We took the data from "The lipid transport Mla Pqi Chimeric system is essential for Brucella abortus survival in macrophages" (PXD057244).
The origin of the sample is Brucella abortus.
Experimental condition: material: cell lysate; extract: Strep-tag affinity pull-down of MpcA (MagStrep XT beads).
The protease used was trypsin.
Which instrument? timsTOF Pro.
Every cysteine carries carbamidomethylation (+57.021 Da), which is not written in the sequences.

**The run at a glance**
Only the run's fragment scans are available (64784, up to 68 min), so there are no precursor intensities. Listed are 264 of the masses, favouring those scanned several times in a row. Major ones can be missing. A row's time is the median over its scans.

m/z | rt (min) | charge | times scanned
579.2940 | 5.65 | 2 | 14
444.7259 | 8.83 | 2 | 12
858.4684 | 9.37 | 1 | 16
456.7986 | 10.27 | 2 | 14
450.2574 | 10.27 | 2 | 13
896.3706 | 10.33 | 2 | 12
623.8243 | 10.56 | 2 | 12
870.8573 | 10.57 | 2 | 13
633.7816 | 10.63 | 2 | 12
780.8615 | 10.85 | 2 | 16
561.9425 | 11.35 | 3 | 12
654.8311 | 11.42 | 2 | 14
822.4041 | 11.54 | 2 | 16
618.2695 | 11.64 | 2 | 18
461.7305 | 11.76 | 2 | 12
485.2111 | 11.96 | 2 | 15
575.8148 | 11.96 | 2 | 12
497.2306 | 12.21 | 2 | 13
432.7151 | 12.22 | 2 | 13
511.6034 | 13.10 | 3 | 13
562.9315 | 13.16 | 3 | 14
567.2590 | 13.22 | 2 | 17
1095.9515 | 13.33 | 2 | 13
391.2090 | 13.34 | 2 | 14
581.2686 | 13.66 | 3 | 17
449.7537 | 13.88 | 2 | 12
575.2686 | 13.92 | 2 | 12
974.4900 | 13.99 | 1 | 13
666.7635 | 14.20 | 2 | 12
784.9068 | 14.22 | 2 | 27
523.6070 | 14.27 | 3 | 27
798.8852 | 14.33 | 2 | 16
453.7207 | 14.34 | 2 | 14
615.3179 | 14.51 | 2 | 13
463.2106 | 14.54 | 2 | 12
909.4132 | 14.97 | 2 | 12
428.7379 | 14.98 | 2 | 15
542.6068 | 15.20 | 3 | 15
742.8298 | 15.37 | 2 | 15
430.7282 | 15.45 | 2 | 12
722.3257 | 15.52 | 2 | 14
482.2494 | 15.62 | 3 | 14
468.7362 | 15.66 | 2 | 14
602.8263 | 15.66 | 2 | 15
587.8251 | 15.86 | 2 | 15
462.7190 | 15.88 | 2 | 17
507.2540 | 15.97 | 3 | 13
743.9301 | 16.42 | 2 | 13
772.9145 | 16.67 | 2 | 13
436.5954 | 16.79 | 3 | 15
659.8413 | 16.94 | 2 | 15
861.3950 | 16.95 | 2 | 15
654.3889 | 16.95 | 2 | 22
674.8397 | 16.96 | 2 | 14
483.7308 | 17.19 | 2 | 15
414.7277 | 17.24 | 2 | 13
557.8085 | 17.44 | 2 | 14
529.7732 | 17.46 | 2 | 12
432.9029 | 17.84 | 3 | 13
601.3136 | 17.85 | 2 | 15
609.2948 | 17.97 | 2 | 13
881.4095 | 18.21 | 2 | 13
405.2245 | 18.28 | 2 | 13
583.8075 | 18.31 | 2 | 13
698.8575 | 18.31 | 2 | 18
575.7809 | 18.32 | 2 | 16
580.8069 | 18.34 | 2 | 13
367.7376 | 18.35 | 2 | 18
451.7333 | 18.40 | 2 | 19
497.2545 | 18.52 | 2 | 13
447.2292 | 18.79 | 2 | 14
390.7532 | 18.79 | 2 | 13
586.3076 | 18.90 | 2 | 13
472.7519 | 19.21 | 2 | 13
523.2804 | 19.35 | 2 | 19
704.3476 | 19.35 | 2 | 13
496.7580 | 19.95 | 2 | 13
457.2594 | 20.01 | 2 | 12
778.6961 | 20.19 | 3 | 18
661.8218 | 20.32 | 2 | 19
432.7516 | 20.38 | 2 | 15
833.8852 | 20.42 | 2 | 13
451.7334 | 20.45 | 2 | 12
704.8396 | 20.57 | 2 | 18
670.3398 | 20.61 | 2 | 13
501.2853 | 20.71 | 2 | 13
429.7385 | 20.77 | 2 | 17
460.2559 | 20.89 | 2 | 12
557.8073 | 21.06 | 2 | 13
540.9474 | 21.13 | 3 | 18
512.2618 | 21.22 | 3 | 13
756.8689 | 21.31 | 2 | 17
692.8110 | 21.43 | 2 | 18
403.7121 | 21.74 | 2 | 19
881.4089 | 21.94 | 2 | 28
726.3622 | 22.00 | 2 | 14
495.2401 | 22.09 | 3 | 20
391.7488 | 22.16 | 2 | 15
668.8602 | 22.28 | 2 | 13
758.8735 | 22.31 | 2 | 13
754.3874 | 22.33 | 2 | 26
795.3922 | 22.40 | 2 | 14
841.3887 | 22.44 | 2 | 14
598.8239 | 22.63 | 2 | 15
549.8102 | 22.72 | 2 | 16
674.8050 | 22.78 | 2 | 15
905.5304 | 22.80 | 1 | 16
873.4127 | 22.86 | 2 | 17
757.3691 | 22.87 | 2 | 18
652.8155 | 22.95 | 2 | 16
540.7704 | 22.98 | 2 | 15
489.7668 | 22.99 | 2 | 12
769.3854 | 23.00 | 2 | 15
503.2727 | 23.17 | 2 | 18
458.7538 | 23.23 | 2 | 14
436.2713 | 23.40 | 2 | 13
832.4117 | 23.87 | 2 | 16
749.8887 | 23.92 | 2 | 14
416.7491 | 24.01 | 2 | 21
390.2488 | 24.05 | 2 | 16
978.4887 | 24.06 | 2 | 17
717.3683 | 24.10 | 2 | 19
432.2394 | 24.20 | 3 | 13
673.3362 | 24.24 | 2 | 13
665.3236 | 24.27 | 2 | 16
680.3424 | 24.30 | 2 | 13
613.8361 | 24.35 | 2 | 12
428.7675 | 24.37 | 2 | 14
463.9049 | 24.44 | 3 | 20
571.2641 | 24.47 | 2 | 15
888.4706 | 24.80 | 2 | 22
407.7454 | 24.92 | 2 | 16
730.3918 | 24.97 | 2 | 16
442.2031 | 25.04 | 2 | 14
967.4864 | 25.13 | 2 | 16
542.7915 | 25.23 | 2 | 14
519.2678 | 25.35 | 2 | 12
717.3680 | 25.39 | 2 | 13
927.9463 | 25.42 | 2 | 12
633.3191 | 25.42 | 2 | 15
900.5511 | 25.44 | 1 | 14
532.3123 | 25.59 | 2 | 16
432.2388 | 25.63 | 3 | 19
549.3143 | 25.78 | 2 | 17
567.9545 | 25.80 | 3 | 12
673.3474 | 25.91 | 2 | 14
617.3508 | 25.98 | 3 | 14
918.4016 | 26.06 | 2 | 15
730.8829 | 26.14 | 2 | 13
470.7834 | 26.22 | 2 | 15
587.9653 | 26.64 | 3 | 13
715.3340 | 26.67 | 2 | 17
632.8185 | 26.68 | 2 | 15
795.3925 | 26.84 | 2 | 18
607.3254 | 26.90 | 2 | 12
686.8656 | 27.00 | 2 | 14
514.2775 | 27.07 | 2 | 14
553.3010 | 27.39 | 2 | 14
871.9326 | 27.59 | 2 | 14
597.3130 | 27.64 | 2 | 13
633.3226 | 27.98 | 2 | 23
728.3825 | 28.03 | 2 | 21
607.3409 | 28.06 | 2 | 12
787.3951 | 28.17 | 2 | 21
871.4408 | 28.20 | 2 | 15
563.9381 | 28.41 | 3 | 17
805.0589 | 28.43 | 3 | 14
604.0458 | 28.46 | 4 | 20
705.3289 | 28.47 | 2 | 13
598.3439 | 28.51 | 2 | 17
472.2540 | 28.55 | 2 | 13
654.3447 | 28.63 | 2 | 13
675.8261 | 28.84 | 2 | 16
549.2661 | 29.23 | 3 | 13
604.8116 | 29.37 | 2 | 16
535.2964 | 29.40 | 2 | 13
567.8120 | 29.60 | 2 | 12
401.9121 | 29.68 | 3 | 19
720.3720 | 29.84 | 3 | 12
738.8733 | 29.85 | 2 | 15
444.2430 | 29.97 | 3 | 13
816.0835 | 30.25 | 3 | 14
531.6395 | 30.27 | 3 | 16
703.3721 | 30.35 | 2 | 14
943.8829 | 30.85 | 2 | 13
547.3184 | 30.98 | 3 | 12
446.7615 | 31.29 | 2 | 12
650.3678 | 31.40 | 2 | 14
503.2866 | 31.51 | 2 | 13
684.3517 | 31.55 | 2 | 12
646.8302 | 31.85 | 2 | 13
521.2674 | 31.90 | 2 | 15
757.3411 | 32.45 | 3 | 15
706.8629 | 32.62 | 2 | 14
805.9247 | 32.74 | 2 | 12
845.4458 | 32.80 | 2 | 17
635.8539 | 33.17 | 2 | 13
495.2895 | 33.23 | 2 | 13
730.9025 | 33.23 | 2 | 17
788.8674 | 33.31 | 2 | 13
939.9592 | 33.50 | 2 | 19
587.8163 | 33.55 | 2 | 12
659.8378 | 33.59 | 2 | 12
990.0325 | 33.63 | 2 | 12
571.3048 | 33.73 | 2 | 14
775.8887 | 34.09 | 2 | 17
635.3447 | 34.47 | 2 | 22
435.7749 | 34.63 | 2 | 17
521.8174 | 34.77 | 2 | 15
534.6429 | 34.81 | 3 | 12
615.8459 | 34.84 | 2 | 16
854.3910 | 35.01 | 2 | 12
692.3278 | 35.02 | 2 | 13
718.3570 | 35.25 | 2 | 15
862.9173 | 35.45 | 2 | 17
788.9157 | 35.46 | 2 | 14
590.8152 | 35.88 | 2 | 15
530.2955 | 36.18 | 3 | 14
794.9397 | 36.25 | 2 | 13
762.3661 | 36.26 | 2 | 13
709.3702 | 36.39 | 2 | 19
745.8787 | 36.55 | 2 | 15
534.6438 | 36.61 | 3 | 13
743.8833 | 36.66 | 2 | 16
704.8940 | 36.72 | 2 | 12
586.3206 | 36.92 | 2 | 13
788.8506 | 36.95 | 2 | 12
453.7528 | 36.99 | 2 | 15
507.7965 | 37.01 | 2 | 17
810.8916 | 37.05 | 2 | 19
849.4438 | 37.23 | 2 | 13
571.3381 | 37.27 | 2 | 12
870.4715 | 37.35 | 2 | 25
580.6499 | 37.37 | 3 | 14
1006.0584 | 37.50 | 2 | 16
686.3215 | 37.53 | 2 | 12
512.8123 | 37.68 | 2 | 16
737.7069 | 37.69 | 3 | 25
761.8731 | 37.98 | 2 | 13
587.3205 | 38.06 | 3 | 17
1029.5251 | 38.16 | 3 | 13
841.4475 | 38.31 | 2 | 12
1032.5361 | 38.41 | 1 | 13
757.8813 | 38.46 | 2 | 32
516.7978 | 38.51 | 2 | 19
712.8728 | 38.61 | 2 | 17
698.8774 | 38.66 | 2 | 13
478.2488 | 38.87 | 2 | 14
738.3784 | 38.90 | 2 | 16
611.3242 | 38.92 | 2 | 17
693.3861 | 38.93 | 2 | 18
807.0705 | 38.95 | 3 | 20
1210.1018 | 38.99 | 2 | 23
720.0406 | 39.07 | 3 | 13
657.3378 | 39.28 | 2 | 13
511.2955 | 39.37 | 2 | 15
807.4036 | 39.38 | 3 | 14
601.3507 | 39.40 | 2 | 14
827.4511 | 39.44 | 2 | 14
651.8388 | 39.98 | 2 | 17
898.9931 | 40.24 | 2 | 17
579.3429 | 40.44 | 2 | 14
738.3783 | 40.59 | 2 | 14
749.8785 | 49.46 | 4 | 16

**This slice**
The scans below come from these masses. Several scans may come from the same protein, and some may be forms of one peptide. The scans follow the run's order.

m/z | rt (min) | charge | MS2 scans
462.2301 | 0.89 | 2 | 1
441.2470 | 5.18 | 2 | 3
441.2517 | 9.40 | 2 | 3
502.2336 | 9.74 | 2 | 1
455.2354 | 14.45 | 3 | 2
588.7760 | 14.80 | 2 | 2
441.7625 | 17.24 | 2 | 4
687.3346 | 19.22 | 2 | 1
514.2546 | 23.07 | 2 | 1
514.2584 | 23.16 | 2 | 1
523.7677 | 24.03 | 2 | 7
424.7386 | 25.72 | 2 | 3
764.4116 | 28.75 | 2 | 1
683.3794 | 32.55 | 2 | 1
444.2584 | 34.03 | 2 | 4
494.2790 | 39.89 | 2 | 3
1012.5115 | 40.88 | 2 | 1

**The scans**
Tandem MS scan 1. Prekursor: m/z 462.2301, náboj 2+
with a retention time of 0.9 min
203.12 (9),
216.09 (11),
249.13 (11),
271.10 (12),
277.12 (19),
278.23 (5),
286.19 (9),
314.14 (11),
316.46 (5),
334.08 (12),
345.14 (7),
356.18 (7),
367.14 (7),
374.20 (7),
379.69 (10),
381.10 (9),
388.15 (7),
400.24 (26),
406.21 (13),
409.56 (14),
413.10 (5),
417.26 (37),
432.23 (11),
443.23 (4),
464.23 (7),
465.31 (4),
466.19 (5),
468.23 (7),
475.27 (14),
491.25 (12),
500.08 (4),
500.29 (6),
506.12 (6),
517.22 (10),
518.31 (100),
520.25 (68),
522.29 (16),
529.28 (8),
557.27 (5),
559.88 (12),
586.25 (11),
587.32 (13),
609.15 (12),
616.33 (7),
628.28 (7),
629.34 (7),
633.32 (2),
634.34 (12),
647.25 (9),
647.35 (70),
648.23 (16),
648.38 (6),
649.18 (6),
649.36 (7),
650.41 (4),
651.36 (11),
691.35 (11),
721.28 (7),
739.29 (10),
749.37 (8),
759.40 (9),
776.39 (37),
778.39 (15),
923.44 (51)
Leading candidate: FEETGGKR
Confidence in the match: 0.90
Competing matches: none
Peak labels: 249.13 is a2; 277.12 is b2; 286.19 is y2-NH3; 345.14 is int ETGG; 379.69 is y7-H2O^2+; 388.15 is b3-H2O; 417.26 is y4; 500.29 is y5-H2O; 518.31 is y5; 629.34 is y6-H2O; 647.35 is y6; 776.39 is y7

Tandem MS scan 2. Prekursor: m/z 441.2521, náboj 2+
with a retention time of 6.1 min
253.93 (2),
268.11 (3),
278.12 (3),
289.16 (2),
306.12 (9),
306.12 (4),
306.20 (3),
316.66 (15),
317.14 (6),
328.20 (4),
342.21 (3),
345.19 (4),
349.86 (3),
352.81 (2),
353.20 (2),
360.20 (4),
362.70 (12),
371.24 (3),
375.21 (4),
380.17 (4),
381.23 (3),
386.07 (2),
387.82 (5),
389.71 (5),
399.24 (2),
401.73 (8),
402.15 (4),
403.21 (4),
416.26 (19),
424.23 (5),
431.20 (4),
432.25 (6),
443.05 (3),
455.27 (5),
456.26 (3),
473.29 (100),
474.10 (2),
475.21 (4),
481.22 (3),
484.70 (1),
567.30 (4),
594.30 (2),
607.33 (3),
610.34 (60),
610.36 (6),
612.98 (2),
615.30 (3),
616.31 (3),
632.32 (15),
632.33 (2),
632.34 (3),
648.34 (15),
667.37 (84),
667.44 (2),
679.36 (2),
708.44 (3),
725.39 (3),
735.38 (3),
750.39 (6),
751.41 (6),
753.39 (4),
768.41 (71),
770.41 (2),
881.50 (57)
Leading candidate: LTGHGGALR
Confidence in the match: 0.99
Competing matches: none
Peak labels: 342.21 is y3-NH3; 399.24 is y4-NH3; 416.26 is y4; 432.25 is parent-H2O^2+; 456.26 is y5-NH3; 473.29 is y5; 594.30 is b7; 610.34 is y6; 667.37 is y7; 768.41 is y8; 881.50 is parent

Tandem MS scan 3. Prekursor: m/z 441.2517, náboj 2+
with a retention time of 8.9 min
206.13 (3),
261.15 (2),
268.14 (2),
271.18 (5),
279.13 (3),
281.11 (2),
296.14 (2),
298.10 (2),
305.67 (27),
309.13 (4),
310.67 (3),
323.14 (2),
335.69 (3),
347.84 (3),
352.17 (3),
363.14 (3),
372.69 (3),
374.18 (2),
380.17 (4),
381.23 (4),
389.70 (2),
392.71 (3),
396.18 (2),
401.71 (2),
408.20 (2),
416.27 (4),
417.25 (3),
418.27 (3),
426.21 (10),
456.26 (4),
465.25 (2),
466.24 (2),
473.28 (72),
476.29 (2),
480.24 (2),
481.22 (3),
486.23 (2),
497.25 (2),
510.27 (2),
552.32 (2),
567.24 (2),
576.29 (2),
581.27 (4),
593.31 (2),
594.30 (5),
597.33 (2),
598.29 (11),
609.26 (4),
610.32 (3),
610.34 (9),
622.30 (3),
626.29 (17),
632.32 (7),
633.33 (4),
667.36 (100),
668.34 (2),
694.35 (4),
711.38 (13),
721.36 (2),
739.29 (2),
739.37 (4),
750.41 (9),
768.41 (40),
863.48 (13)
The same precursor as scan 2, but 3 min later. Shared peaks include that scan's b7, y4, y5, y6, y7 and y8.
Leading candidate: LTGHGGALR
Confidence in the match: 0.99
Competing matches: none
Peak labels: 271.18 is y2-NH3; 296.14 is int TGH; 305.67 is y6^2+; 309.13 is int GHGG; 323.14 is int HGGA; 416.27 is y4; 456.26 is y5-NH3; 466.24 is b5; 473.28 is y5; 576.29 is b7-H2O; 593.31 is y6-NH3; 594.30 is b7; 610.34 is y6; 667.36 is y7; 750.41 is y8-H2O; 768.41 is y8

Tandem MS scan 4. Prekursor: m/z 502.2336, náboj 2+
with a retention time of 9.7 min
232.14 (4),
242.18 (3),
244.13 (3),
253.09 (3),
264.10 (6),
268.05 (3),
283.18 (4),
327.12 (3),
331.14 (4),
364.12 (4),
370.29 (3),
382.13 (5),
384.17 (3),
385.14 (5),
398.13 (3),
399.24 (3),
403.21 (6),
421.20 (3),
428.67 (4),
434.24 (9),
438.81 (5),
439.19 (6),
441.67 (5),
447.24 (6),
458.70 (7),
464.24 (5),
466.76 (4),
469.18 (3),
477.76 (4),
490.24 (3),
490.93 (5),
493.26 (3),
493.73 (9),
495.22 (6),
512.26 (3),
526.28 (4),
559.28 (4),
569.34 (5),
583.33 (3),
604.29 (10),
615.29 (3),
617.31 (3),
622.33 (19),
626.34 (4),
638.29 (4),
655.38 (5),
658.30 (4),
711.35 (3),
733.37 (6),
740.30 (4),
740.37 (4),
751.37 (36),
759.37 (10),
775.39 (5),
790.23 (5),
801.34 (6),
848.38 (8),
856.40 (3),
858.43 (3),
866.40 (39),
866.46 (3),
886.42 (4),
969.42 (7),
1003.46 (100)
Leading candidate: HDENGLYR
Confidence in the match: 0.90
Competing matches: none
Peak labels: 253.09 is b2; 364.12 is b3-H2O; 382.13 is b3; 434.24 is y3-NH3; 493.73 is parent-NH3^2+; 622.33 is y5; 733.37 is y6-H2O; 751.37 is y6; 848.38 is y7-H2O; 866.40 is y7; 1003.46 is parent

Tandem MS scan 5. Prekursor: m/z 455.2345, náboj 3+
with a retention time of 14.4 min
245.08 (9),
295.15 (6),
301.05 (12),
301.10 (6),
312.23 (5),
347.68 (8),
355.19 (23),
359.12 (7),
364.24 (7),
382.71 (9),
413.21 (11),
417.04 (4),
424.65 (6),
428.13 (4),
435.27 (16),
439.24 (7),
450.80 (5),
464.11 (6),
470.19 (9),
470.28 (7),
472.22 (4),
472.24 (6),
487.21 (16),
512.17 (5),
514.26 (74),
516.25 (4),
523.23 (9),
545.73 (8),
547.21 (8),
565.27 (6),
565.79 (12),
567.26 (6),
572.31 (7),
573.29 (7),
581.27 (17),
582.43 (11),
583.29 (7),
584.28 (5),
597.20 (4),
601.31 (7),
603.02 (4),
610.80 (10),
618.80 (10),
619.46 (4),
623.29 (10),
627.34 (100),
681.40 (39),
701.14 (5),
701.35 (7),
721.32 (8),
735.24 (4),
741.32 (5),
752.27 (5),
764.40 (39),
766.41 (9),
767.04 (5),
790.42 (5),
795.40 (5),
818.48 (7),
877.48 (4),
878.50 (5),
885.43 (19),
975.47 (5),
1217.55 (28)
Leading candidate: KDENLHLAMHR
Confidence in the match: 0.90
Competing matches: none
Peak labels: 295.15 is y2-NH3; 359.12 is int DEN; 382.71 is y6^2+; 439.24 is y7^2+; 470.19 is b4-NH3; 487.21 is b4; 514.26 is y4; 627.34 is y5; 764.40 is y6; 877.48 is y7

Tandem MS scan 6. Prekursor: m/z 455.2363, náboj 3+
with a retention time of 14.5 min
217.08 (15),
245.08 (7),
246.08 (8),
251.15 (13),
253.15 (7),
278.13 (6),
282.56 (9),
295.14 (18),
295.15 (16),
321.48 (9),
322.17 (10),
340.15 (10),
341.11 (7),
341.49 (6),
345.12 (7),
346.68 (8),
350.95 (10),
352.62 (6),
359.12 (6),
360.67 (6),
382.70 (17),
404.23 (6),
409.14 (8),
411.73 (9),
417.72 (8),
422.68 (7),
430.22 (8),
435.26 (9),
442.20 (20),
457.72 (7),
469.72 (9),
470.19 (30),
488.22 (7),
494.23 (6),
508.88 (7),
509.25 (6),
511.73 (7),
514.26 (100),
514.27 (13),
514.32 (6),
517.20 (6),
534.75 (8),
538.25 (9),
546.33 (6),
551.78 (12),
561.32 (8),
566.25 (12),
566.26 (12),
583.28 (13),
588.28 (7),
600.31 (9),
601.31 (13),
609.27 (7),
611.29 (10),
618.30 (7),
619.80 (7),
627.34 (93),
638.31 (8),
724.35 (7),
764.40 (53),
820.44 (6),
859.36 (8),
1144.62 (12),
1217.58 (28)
The same precursor as scan 5 and at about the same time. Recurring here: scan 5's y4, y5, y6 and y6^2+.
Leading candidate: KDENLHLAMHR
Confidence in the match: 0.90
Competing matches: none
Peak labels: 217.08 is int DE-CO; 245.08 is int DE; 251.15 is int LH; 295.15 is y2-NH3; 340.15 is int AMH; 341.11 is int DEN-H2O; 359.12 is int DEN; 360.67 is b6-NH3^2+; 382.70 is y6^2+; 470.19 is b4-NH3; 514.26 is y4; 551.78 is y9-H2O^2+; 583.28 is b5-NH3; 600.31 is b5; 618.30 is y10^2+; 627.34 is y5; 764.40 is y6; 1217.58 is y10-H2O

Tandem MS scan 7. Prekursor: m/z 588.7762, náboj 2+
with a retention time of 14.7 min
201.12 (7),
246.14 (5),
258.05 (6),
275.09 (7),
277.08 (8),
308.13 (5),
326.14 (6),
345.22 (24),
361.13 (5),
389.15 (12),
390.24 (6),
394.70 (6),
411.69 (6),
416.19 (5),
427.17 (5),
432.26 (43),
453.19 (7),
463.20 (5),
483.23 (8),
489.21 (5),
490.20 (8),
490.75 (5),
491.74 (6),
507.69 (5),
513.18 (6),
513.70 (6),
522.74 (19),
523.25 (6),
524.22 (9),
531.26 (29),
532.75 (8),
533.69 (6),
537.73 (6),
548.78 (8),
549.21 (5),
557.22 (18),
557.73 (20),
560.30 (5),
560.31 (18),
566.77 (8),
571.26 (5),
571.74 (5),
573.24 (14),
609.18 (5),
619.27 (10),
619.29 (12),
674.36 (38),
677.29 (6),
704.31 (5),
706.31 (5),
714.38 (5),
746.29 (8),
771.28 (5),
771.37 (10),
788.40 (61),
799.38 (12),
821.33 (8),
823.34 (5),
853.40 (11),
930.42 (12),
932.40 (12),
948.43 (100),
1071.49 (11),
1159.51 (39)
Leading candidate: DLCNNQSGLR
Confidence in the match: 0.99
Competing matches: none
Peak labels: 345.22 is y3; 389.15 is b3; 394.70 is y7^2+; 432.26 is y4; 531.26 is y9^2+; 560.31 is y5; 674.36 is y6; 771.37 is y7-NH3; 788.40 is y7; 930.42 is y8-H2O; 948.43 is y8

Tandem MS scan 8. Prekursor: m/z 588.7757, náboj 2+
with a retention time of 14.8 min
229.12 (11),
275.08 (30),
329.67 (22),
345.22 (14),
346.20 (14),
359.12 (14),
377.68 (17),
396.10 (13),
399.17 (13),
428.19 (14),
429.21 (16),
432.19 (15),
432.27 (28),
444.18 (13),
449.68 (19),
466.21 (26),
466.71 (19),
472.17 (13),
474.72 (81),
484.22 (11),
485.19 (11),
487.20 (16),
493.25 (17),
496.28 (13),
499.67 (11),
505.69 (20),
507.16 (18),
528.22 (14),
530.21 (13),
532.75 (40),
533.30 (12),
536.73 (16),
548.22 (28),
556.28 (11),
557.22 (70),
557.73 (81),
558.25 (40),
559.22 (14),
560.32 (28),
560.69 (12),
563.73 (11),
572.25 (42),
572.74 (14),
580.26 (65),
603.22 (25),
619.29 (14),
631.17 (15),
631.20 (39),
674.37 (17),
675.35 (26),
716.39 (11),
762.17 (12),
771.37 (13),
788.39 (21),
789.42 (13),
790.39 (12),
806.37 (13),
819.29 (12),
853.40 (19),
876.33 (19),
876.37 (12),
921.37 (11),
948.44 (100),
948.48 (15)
The same precursor as scan 7 and at about the same time. The peaks in common include that scan's y3, y5, y6, y7 and y8.
Leading candidate: DLCNNQSGLR
Confidence in the match: 0.99
Competing matches: none
Peak labels: 229.12 is b2; 345.22 is y3; 466.21 is y8-NH3^2+; 474.72 is y8^2+; 485.19 is b4-H2O; 560.32 is y5; 580.26 is parent-NH3^2+; 674.37 is y6; 771.37 is y7-NH3; 788.39 is y7; 948.44 is y8

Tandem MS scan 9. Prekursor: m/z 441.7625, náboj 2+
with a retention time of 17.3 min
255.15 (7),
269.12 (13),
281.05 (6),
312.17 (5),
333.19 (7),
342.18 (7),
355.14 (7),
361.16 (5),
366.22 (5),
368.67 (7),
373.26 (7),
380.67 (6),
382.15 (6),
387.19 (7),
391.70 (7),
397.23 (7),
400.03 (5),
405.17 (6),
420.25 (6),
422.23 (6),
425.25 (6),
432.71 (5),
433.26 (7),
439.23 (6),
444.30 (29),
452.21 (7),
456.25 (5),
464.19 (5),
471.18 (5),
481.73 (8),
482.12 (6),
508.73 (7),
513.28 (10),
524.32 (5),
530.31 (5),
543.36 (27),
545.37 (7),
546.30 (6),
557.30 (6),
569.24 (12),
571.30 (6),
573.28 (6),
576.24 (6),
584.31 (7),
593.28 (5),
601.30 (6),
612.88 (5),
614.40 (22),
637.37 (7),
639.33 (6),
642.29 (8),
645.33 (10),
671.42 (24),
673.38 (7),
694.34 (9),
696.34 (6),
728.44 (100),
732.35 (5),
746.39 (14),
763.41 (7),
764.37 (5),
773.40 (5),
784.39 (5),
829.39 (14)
Leading candidate: GPGGAVAVVR
Confidence in the match: 0.99
Competing matches: none
Peak labels: 269.12 is b4; 373.26 is y3; 433.26 is parent-NH3^2+; 439.23 is b6; 444.30 is y4; 543.36 is y5; 614.40 is y6; 671.42 is y7; 728.44 is y8

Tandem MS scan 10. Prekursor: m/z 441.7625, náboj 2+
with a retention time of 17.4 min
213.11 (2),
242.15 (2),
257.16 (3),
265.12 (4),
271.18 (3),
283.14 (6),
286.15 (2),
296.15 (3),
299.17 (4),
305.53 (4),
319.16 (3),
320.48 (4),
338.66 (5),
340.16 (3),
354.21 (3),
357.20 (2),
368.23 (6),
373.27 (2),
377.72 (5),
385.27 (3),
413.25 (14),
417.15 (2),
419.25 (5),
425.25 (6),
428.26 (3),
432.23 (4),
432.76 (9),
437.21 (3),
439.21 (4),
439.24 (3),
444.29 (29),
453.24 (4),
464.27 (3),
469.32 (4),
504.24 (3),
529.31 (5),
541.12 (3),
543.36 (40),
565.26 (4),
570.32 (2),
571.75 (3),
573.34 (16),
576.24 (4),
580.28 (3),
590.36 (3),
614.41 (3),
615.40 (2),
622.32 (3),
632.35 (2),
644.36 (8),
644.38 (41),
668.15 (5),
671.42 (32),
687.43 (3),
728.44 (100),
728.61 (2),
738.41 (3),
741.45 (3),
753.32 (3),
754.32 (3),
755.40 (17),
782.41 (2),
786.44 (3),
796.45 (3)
Same precursor as scan 9 and at about the same time. Shared peaks include that scan's b6, y4, y5, y7 and y8.
Leading candidate: GPGGAVAVVR
Confidence in the match: 0.99
Competing matches: none
Peak labels: 242.15 is int AVA; 299.17 is int GAVA; 340.16 is b5; 413.25 is y9^2+; 432.76 is parent-H2O^2+; 439.24 is b6; 444.29 is y4; 453.24 is int PGGAVA; 543.36 is y5; 671.42 is y7; 728.44 is y8

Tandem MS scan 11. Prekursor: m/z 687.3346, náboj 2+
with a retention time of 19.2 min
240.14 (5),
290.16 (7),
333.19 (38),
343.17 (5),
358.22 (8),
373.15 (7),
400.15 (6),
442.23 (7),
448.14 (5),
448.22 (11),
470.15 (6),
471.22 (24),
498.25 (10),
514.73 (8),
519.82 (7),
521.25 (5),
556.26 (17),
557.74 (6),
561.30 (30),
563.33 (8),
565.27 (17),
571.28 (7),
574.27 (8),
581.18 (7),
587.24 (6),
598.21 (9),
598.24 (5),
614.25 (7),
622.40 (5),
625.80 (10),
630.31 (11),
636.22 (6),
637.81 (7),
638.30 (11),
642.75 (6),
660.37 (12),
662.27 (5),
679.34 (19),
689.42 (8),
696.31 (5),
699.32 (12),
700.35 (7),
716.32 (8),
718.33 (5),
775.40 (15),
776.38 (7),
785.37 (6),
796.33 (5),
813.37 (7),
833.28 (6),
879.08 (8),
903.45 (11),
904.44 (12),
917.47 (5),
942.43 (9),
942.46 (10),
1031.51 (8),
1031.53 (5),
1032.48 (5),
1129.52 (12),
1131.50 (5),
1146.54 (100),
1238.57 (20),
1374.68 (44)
Leading candidate: VQDQQDVLDSAR
Confidence in the match: 0.99
Competing matches: none
Peak labels: 333.19 is y3; 343.17 is b3; 448.22 is y4; 471.22 is b4; 561.30 is y5; 565.27 is y10-NH3^2+; 637.81 is y11^2+; 660.37 is y6; 696.31 is b6-H2O; 775.40 is y7; 813.37 is b7; 903.45 is y8; 1031.51 is y9; 1129.52 is y10-NH3; 1146.54 is y10

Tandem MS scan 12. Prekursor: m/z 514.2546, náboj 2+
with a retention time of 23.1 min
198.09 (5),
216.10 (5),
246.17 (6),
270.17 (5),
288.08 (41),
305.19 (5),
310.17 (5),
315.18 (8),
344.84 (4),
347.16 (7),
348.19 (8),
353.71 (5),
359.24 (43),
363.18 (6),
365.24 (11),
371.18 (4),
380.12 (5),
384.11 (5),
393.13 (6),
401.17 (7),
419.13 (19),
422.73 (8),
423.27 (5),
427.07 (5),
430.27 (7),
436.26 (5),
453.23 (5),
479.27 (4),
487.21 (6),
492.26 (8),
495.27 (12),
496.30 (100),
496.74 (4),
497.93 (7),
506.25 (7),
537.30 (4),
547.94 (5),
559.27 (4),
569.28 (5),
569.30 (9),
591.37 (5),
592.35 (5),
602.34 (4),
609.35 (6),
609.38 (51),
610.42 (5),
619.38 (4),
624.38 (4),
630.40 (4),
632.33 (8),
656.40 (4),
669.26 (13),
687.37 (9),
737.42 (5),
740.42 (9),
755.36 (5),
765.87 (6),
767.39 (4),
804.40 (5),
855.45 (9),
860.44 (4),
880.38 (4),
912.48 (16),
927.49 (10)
Leading candidate: DGDMIHLAR
Confidence in the match: 0.99
Competing matches: none
Peak labels: 288.08 is b3; 305.19 is y5^2+; 359.24 is y3; 419.13 is b4; 479.27 is y4-NH3; 495.27 is int MIHL; 496.30 is y4; 592.35 is y5-NH3; 609.38 is y5; 669.26 is b6; 740.42 is y6; 855.45 is y7; 912.48 is y8

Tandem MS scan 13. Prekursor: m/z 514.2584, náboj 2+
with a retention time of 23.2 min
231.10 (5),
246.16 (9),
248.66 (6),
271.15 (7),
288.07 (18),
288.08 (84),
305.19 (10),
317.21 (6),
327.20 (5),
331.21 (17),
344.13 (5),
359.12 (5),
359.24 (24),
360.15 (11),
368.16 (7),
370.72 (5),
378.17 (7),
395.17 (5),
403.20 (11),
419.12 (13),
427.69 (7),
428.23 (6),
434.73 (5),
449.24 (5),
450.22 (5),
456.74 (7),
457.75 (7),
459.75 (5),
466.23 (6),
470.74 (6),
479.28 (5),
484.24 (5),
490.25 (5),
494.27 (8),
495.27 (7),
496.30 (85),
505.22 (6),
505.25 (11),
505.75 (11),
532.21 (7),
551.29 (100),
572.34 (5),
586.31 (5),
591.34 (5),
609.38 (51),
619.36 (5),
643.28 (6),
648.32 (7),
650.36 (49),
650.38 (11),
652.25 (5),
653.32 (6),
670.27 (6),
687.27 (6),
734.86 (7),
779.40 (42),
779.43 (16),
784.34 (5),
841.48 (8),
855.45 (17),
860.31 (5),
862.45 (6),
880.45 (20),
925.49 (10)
The same precursor as scan 12 and at about the same time. The peaks in common include scan 12's b3, b4, y3, y4, y5, y5^2+ and y7.
Leading candidate: DGDMIHLAR
Confidence in the match: 0.90
Competing matches: none
Peak labels: 246.16 is y2; 248.66 is y4^2+; 288.08 is b3; 305.19 is y5^2+; 359.24 is y3; 370.72 is y6^2+; 419.12 is b4; 428.23 is y7^2+; 456.74 is y8^2+; 496.30 is y4; 505.25 is parent-H2O^2+; 505.75 is parent-H2O^2+ M+1; 532.21 is b5; 609.38 is y5; 855.45 is y7

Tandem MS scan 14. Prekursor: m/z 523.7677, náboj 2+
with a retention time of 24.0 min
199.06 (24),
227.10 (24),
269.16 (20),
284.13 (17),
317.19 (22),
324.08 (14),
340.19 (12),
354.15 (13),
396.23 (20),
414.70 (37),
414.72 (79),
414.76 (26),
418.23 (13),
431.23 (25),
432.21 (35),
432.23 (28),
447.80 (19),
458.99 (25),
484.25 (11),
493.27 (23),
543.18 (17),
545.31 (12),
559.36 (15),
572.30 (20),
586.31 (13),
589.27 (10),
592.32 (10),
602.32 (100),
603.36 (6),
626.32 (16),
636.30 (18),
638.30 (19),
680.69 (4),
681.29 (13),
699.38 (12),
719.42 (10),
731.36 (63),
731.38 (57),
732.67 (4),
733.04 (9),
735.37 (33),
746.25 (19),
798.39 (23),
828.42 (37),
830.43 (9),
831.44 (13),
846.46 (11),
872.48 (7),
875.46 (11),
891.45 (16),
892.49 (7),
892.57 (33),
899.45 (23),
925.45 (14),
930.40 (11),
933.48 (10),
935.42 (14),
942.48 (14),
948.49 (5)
Leading candidate: FAPEGLDAAR
Confidence in the match: 0.99
Competing matches: none
Peak labels: 317.19 is y3; 414.72 is y8^2+; 432.23 is y4; 545.31 is y5; 602.32 is y6; 731.36 is y7; 828.42 is y8; 899.45 is y9

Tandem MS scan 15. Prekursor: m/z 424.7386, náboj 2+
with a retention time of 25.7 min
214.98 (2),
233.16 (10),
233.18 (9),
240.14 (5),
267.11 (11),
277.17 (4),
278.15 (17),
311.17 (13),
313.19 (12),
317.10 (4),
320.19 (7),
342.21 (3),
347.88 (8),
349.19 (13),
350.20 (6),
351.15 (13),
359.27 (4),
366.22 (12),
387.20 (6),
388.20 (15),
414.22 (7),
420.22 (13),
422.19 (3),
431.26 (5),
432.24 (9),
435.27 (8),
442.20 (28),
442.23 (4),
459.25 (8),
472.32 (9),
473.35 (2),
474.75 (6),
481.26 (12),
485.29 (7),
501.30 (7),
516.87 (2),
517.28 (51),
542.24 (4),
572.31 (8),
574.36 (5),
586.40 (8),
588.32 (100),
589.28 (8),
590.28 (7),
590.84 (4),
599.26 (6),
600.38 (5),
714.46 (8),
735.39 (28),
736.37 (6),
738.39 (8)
Leading candidate: IFAPAAMK
Confidence in the match: 0.99
Competing matches: none
Peak labels: 233.16 is a2; 240.14 is int APA; 278.15 is y2; 311.17 is int APAA; 349.19 is y3; 420.22 is y4; 517.28 is y5; 588.32 is y6; 735.39 is y7

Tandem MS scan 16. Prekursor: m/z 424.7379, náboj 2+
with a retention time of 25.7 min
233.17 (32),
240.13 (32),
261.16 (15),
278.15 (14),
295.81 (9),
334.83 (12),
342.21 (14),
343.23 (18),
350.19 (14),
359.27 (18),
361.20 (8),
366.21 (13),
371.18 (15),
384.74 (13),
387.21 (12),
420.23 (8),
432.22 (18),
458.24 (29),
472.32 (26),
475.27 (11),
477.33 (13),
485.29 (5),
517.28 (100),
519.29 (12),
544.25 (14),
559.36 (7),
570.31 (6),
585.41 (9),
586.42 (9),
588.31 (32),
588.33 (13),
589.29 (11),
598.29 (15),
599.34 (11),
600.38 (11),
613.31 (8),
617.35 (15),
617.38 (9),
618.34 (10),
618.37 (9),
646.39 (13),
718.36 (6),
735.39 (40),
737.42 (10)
Same precursor as scan 15 and at about the same time. Recurring here: that scan's y2, y4, y5, y6 and y7.
Leading candidate: IFAPAAMK
Confidence in the match: 0.99
Competing matches: none
Peak labels: 233.17 is a2; 240.13 is int APA; 261.16 is b2; 278.15 is y2; 371.18 is int PAAM; 420.23 is y4; 517.28 is y5; 588.31 is y6; 718.36 is y7-NH3; 735.39 is y7

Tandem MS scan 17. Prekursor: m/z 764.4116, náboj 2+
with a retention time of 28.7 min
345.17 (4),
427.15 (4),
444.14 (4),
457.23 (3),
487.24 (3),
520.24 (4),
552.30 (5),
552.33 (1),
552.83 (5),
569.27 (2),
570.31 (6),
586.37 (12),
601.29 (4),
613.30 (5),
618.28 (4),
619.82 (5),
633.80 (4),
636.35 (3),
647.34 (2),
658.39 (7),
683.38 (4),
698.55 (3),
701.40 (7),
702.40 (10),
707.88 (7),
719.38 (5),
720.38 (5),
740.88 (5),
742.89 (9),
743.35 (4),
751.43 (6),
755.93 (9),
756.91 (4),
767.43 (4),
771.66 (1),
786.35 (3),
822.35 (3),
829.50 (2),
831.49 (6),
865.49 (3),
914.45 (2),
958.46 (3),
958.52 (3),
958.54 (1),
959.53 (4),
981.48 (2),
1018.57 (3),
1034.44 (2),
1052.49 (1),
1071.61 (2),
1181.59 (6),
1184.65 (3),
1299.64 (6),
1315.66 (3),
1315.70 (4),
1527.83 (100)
Leading candidate: no peptide assigned

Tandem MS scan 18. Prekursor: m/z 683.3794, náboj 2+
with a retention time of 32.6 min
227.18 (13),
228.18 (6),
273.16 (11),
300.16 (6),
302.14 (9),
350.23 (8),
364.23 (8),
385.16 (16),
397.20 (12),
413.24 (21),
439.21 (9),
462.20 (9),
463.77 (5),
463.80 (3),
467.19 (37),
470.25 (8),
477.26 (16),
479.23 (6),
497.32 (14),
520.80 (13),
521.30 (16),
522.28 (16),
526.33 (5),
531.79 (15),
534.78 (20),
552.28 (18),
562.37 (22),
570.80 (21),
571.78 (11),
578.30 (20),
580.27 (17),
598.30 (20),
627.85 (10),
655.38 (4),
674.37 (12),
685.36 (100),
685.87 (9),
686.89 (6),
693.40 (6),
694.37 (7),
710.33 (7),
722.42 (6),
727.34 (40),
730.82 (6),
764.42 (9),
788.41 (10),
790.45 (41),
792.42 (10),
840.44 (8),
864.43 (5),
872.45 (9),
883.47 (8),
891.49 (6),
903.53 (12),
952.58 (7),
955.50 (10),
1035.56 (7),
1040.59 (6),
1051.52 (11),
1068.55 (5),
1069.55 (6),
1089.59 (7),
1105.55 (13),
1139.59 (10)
Leading candidate: ILADLIEQHTGR
Confidence in the match: 0.99
Competing matches: none
Peak labels: 227.18 is b2; 300.16 is int LAD; 413.24 is b4; 470.25 is y4; 477.26 is y8^2+; 526.33 is b5; 534.78 is y9^2+; 598.30 is y5; 674.37 is parent-H2O^2+; 710.33 is y6-NH3; 727.34 is y6; 840.44 is y7; 1051.52 is y9-NH3; 1068.55 is y9; 1069.55 is y9 M+1; 1139.59 is y10

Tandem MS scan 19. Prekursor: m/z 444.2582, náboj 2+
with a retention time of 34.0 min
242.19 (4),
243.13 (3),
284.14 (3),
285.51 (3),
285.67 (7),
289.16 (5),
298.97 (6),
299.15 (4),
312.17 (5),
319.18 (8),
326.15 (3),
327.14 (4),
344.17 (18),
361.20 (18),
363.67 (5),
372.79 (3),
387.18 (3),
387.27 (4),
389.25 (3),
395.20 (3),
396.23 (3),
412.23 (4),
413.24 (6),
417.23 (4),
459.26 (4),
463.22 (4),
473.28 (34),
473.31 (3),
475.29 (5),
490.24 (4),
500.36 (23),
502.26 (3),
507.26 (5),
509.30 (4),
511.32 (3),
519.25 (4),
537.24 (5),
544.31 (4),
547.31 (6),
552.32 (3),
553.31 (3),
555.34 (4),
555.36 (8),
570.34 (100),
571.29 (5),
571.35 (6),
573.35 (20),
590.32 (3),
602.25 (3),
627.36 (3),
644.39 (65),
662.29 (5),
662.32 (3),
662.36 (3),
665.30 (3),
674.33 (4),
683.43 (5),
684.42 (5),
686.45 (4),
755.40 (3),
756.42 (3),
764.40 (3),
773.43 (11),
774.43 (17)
Leading candidate: GFLPAINR
Confidence in the match: 0.95
Competing matches: none
Peak labels: 285.67 is y5^2+; 289.16 is y2; 473.28 is y4; 553.31 is y5-NH3; 570.34 is y5
Apparently also in the isolation window: LEAVIWR/2 at m/z 443.76, with 243.13 is b2; 361.20 is y2; 413.24 is b4; 573.35 is y4; 644.39 is y5; 773.43 is y6

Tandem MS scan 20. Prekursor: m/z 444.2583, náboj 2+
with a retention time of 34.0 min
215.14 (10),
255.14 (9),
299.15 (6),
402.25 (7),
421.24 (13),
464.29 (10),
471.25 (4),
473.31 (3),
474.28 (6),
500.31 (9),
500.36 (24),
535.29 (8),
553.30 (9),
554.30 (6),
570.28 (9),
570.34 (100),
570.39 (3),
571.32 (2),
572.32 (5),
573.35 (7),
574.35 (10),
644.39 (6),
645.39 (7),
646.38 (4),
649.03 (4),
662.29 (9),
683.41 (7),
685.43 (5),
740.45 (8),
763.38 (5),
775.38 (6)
Leading candidate: GFLPAINR
Confidence in the match: 0.90
Competing matches: none
Peak labels: 402.25 is y3; 553.30 is y5-NH3; 570.34 is y5; 683.41 is y6

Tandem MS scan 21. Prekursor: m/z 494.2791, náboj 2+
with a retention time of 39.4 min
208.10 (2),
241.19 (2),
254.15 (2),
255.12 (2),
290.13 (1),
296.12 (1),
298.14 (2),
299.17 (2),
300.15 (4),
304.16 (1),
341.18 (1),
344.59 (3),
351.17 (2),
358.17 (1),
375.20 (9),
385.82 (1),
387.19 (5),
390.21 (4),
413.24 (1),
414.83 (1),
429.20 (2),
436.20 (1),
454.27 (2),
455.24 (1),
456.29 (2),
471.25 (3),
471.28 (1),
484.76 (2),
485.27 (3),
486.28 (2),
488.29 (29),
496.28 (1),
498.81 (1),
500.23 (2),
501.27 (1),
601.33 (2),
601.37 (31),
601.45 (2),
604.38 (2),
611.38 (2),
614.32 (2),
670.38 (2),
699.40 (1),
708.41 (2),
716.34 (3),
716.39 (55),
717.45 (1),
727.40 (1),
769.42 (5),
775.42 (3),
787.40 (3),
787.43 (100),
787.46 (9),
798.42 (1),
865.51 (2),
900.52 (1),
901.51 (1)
Leading candidate: SLADLLAER
Confidence in the match: 0.99
Competing matches: none
Peak labels: 254.15 is b3-H2O; 300.15 is int LAD; 304.16 is y2; 358.17 is y3-NH3; 375.20 is y3; 387.19 is b4; 471.25 is y4-NH3; 485.27 is parent-H2O^2+; 488.29 is y4; 601.37 is y5; 716.39 is y6; 769.42 is y7-H2O; 787.43 is y7; 900.52 is y8

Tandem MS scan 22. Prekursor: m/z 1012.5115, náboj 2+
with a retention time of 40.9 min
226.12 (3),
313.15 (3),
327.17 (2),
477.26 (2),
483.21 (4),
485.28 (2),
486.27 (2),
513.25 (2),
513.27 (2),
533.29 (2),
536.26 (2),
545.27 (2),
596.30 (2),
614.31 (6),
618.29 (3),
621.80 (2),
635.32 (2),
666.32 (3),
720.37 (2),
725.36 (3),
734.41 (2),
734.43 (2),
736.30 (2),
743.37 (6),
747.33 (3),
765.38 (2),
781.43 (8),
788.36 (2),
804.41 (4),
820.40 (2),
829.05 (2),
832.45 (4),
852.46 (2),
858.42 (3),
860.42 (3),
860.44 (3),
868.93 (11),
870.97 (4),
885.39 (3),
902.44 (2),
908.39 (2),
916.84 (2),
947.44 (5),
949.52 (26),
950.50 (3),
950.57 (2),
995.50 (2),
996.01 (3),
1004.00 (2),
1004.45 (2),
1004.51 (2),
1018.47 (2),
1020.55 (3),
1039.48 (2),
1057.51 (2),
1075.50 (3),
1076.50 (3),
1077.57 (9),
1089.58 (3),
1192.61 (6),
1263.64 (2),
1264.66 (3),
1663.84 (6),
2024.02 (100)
Leading candidate: LSSPQTFADGAPAPYGFGLK
Confidence in the match: 0.99
Competing matches: none
Peak labels: 226.12 is int GAP; 313.15 is int SPQ; 327.17 is int PQT; 513.27 is b5; 545.27 is int PQTFA; 596.30 is b6-H2O; 614.31 is b6; 635.32 is int PYGFGL; 743.37 is b7-H2O; 781.43 is y7; 820.40 is y16^2+; 852.46 is y8; 860.42 is y17-NH3^2+; 868.93 is y17^2+; 947.44 is b9; 949.52 is y9; 1004.00 is parent-NH3^2+; 1004.45 is b10; 1020.55 is y10; 1057.51 is b11-H2O; 1075.50 is b11; 1076.50 is b11 M+1; 1077.57 is y11; 1192.61 is y12; 1263.64 is y13; 2024.02 is parent

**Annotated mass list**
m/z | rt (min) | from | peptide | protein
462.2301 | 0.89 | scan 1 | FEETGGKR | dap
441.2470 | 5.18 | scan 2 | LTGHGGALR | dap
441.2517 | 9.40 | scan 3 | LTGHGGALR | dap
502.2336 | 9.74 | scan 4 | HDENGLYR | dap
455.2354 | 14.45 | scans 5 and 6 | KDENLHLAMHR | dap
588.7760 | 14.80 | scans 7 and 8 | DLCNNQSGLR | dap
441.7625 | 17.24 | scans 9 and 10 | GPGGAVAVVR | dap
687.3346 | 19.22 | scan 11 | VQDQQDVLDSAR | Hypothetical sun protein (Q577G7)
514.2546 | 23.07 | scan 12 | DGDMIHLAR | dap
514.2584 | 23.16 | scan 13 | DGDMIHLAR | dap
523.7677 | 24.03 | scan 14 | FAPEGLDAAR | Hypothetical sun protein (Q577G7)
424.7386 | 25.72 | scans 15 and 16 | IFAPAAMK | dap
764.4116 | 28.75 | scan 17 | unknown | -
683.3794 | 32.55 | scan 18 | ILADLIEQHTGR | dap
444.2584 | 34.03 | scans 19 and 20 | GFLPAINR | dap
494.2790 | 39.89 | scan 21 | SLADLLAER | dap
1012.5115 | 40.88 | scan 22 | LSSPQTFADGAPAPYGFGLK | dap

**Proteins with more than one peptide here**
- Scans 1, 2, 3, 4, 5, 6, 7, 8, 9, 10, 12, 13, 15, 16, 18, 19, 20, 21 and 22: 12 peptides of D-aminopeptidase (dap, Q579G4). These scans cover residues 22-31, 102-111, 160-188, 212-219, 247-254, 256-292 and 398-417 of its 518 residues.
- Scans 11 and 14: 2 peptides of Hypothetical sun protein (BruAb2_0824, Q577G7). These scans cover residues 97-106 and 334-345 of its 429 residues.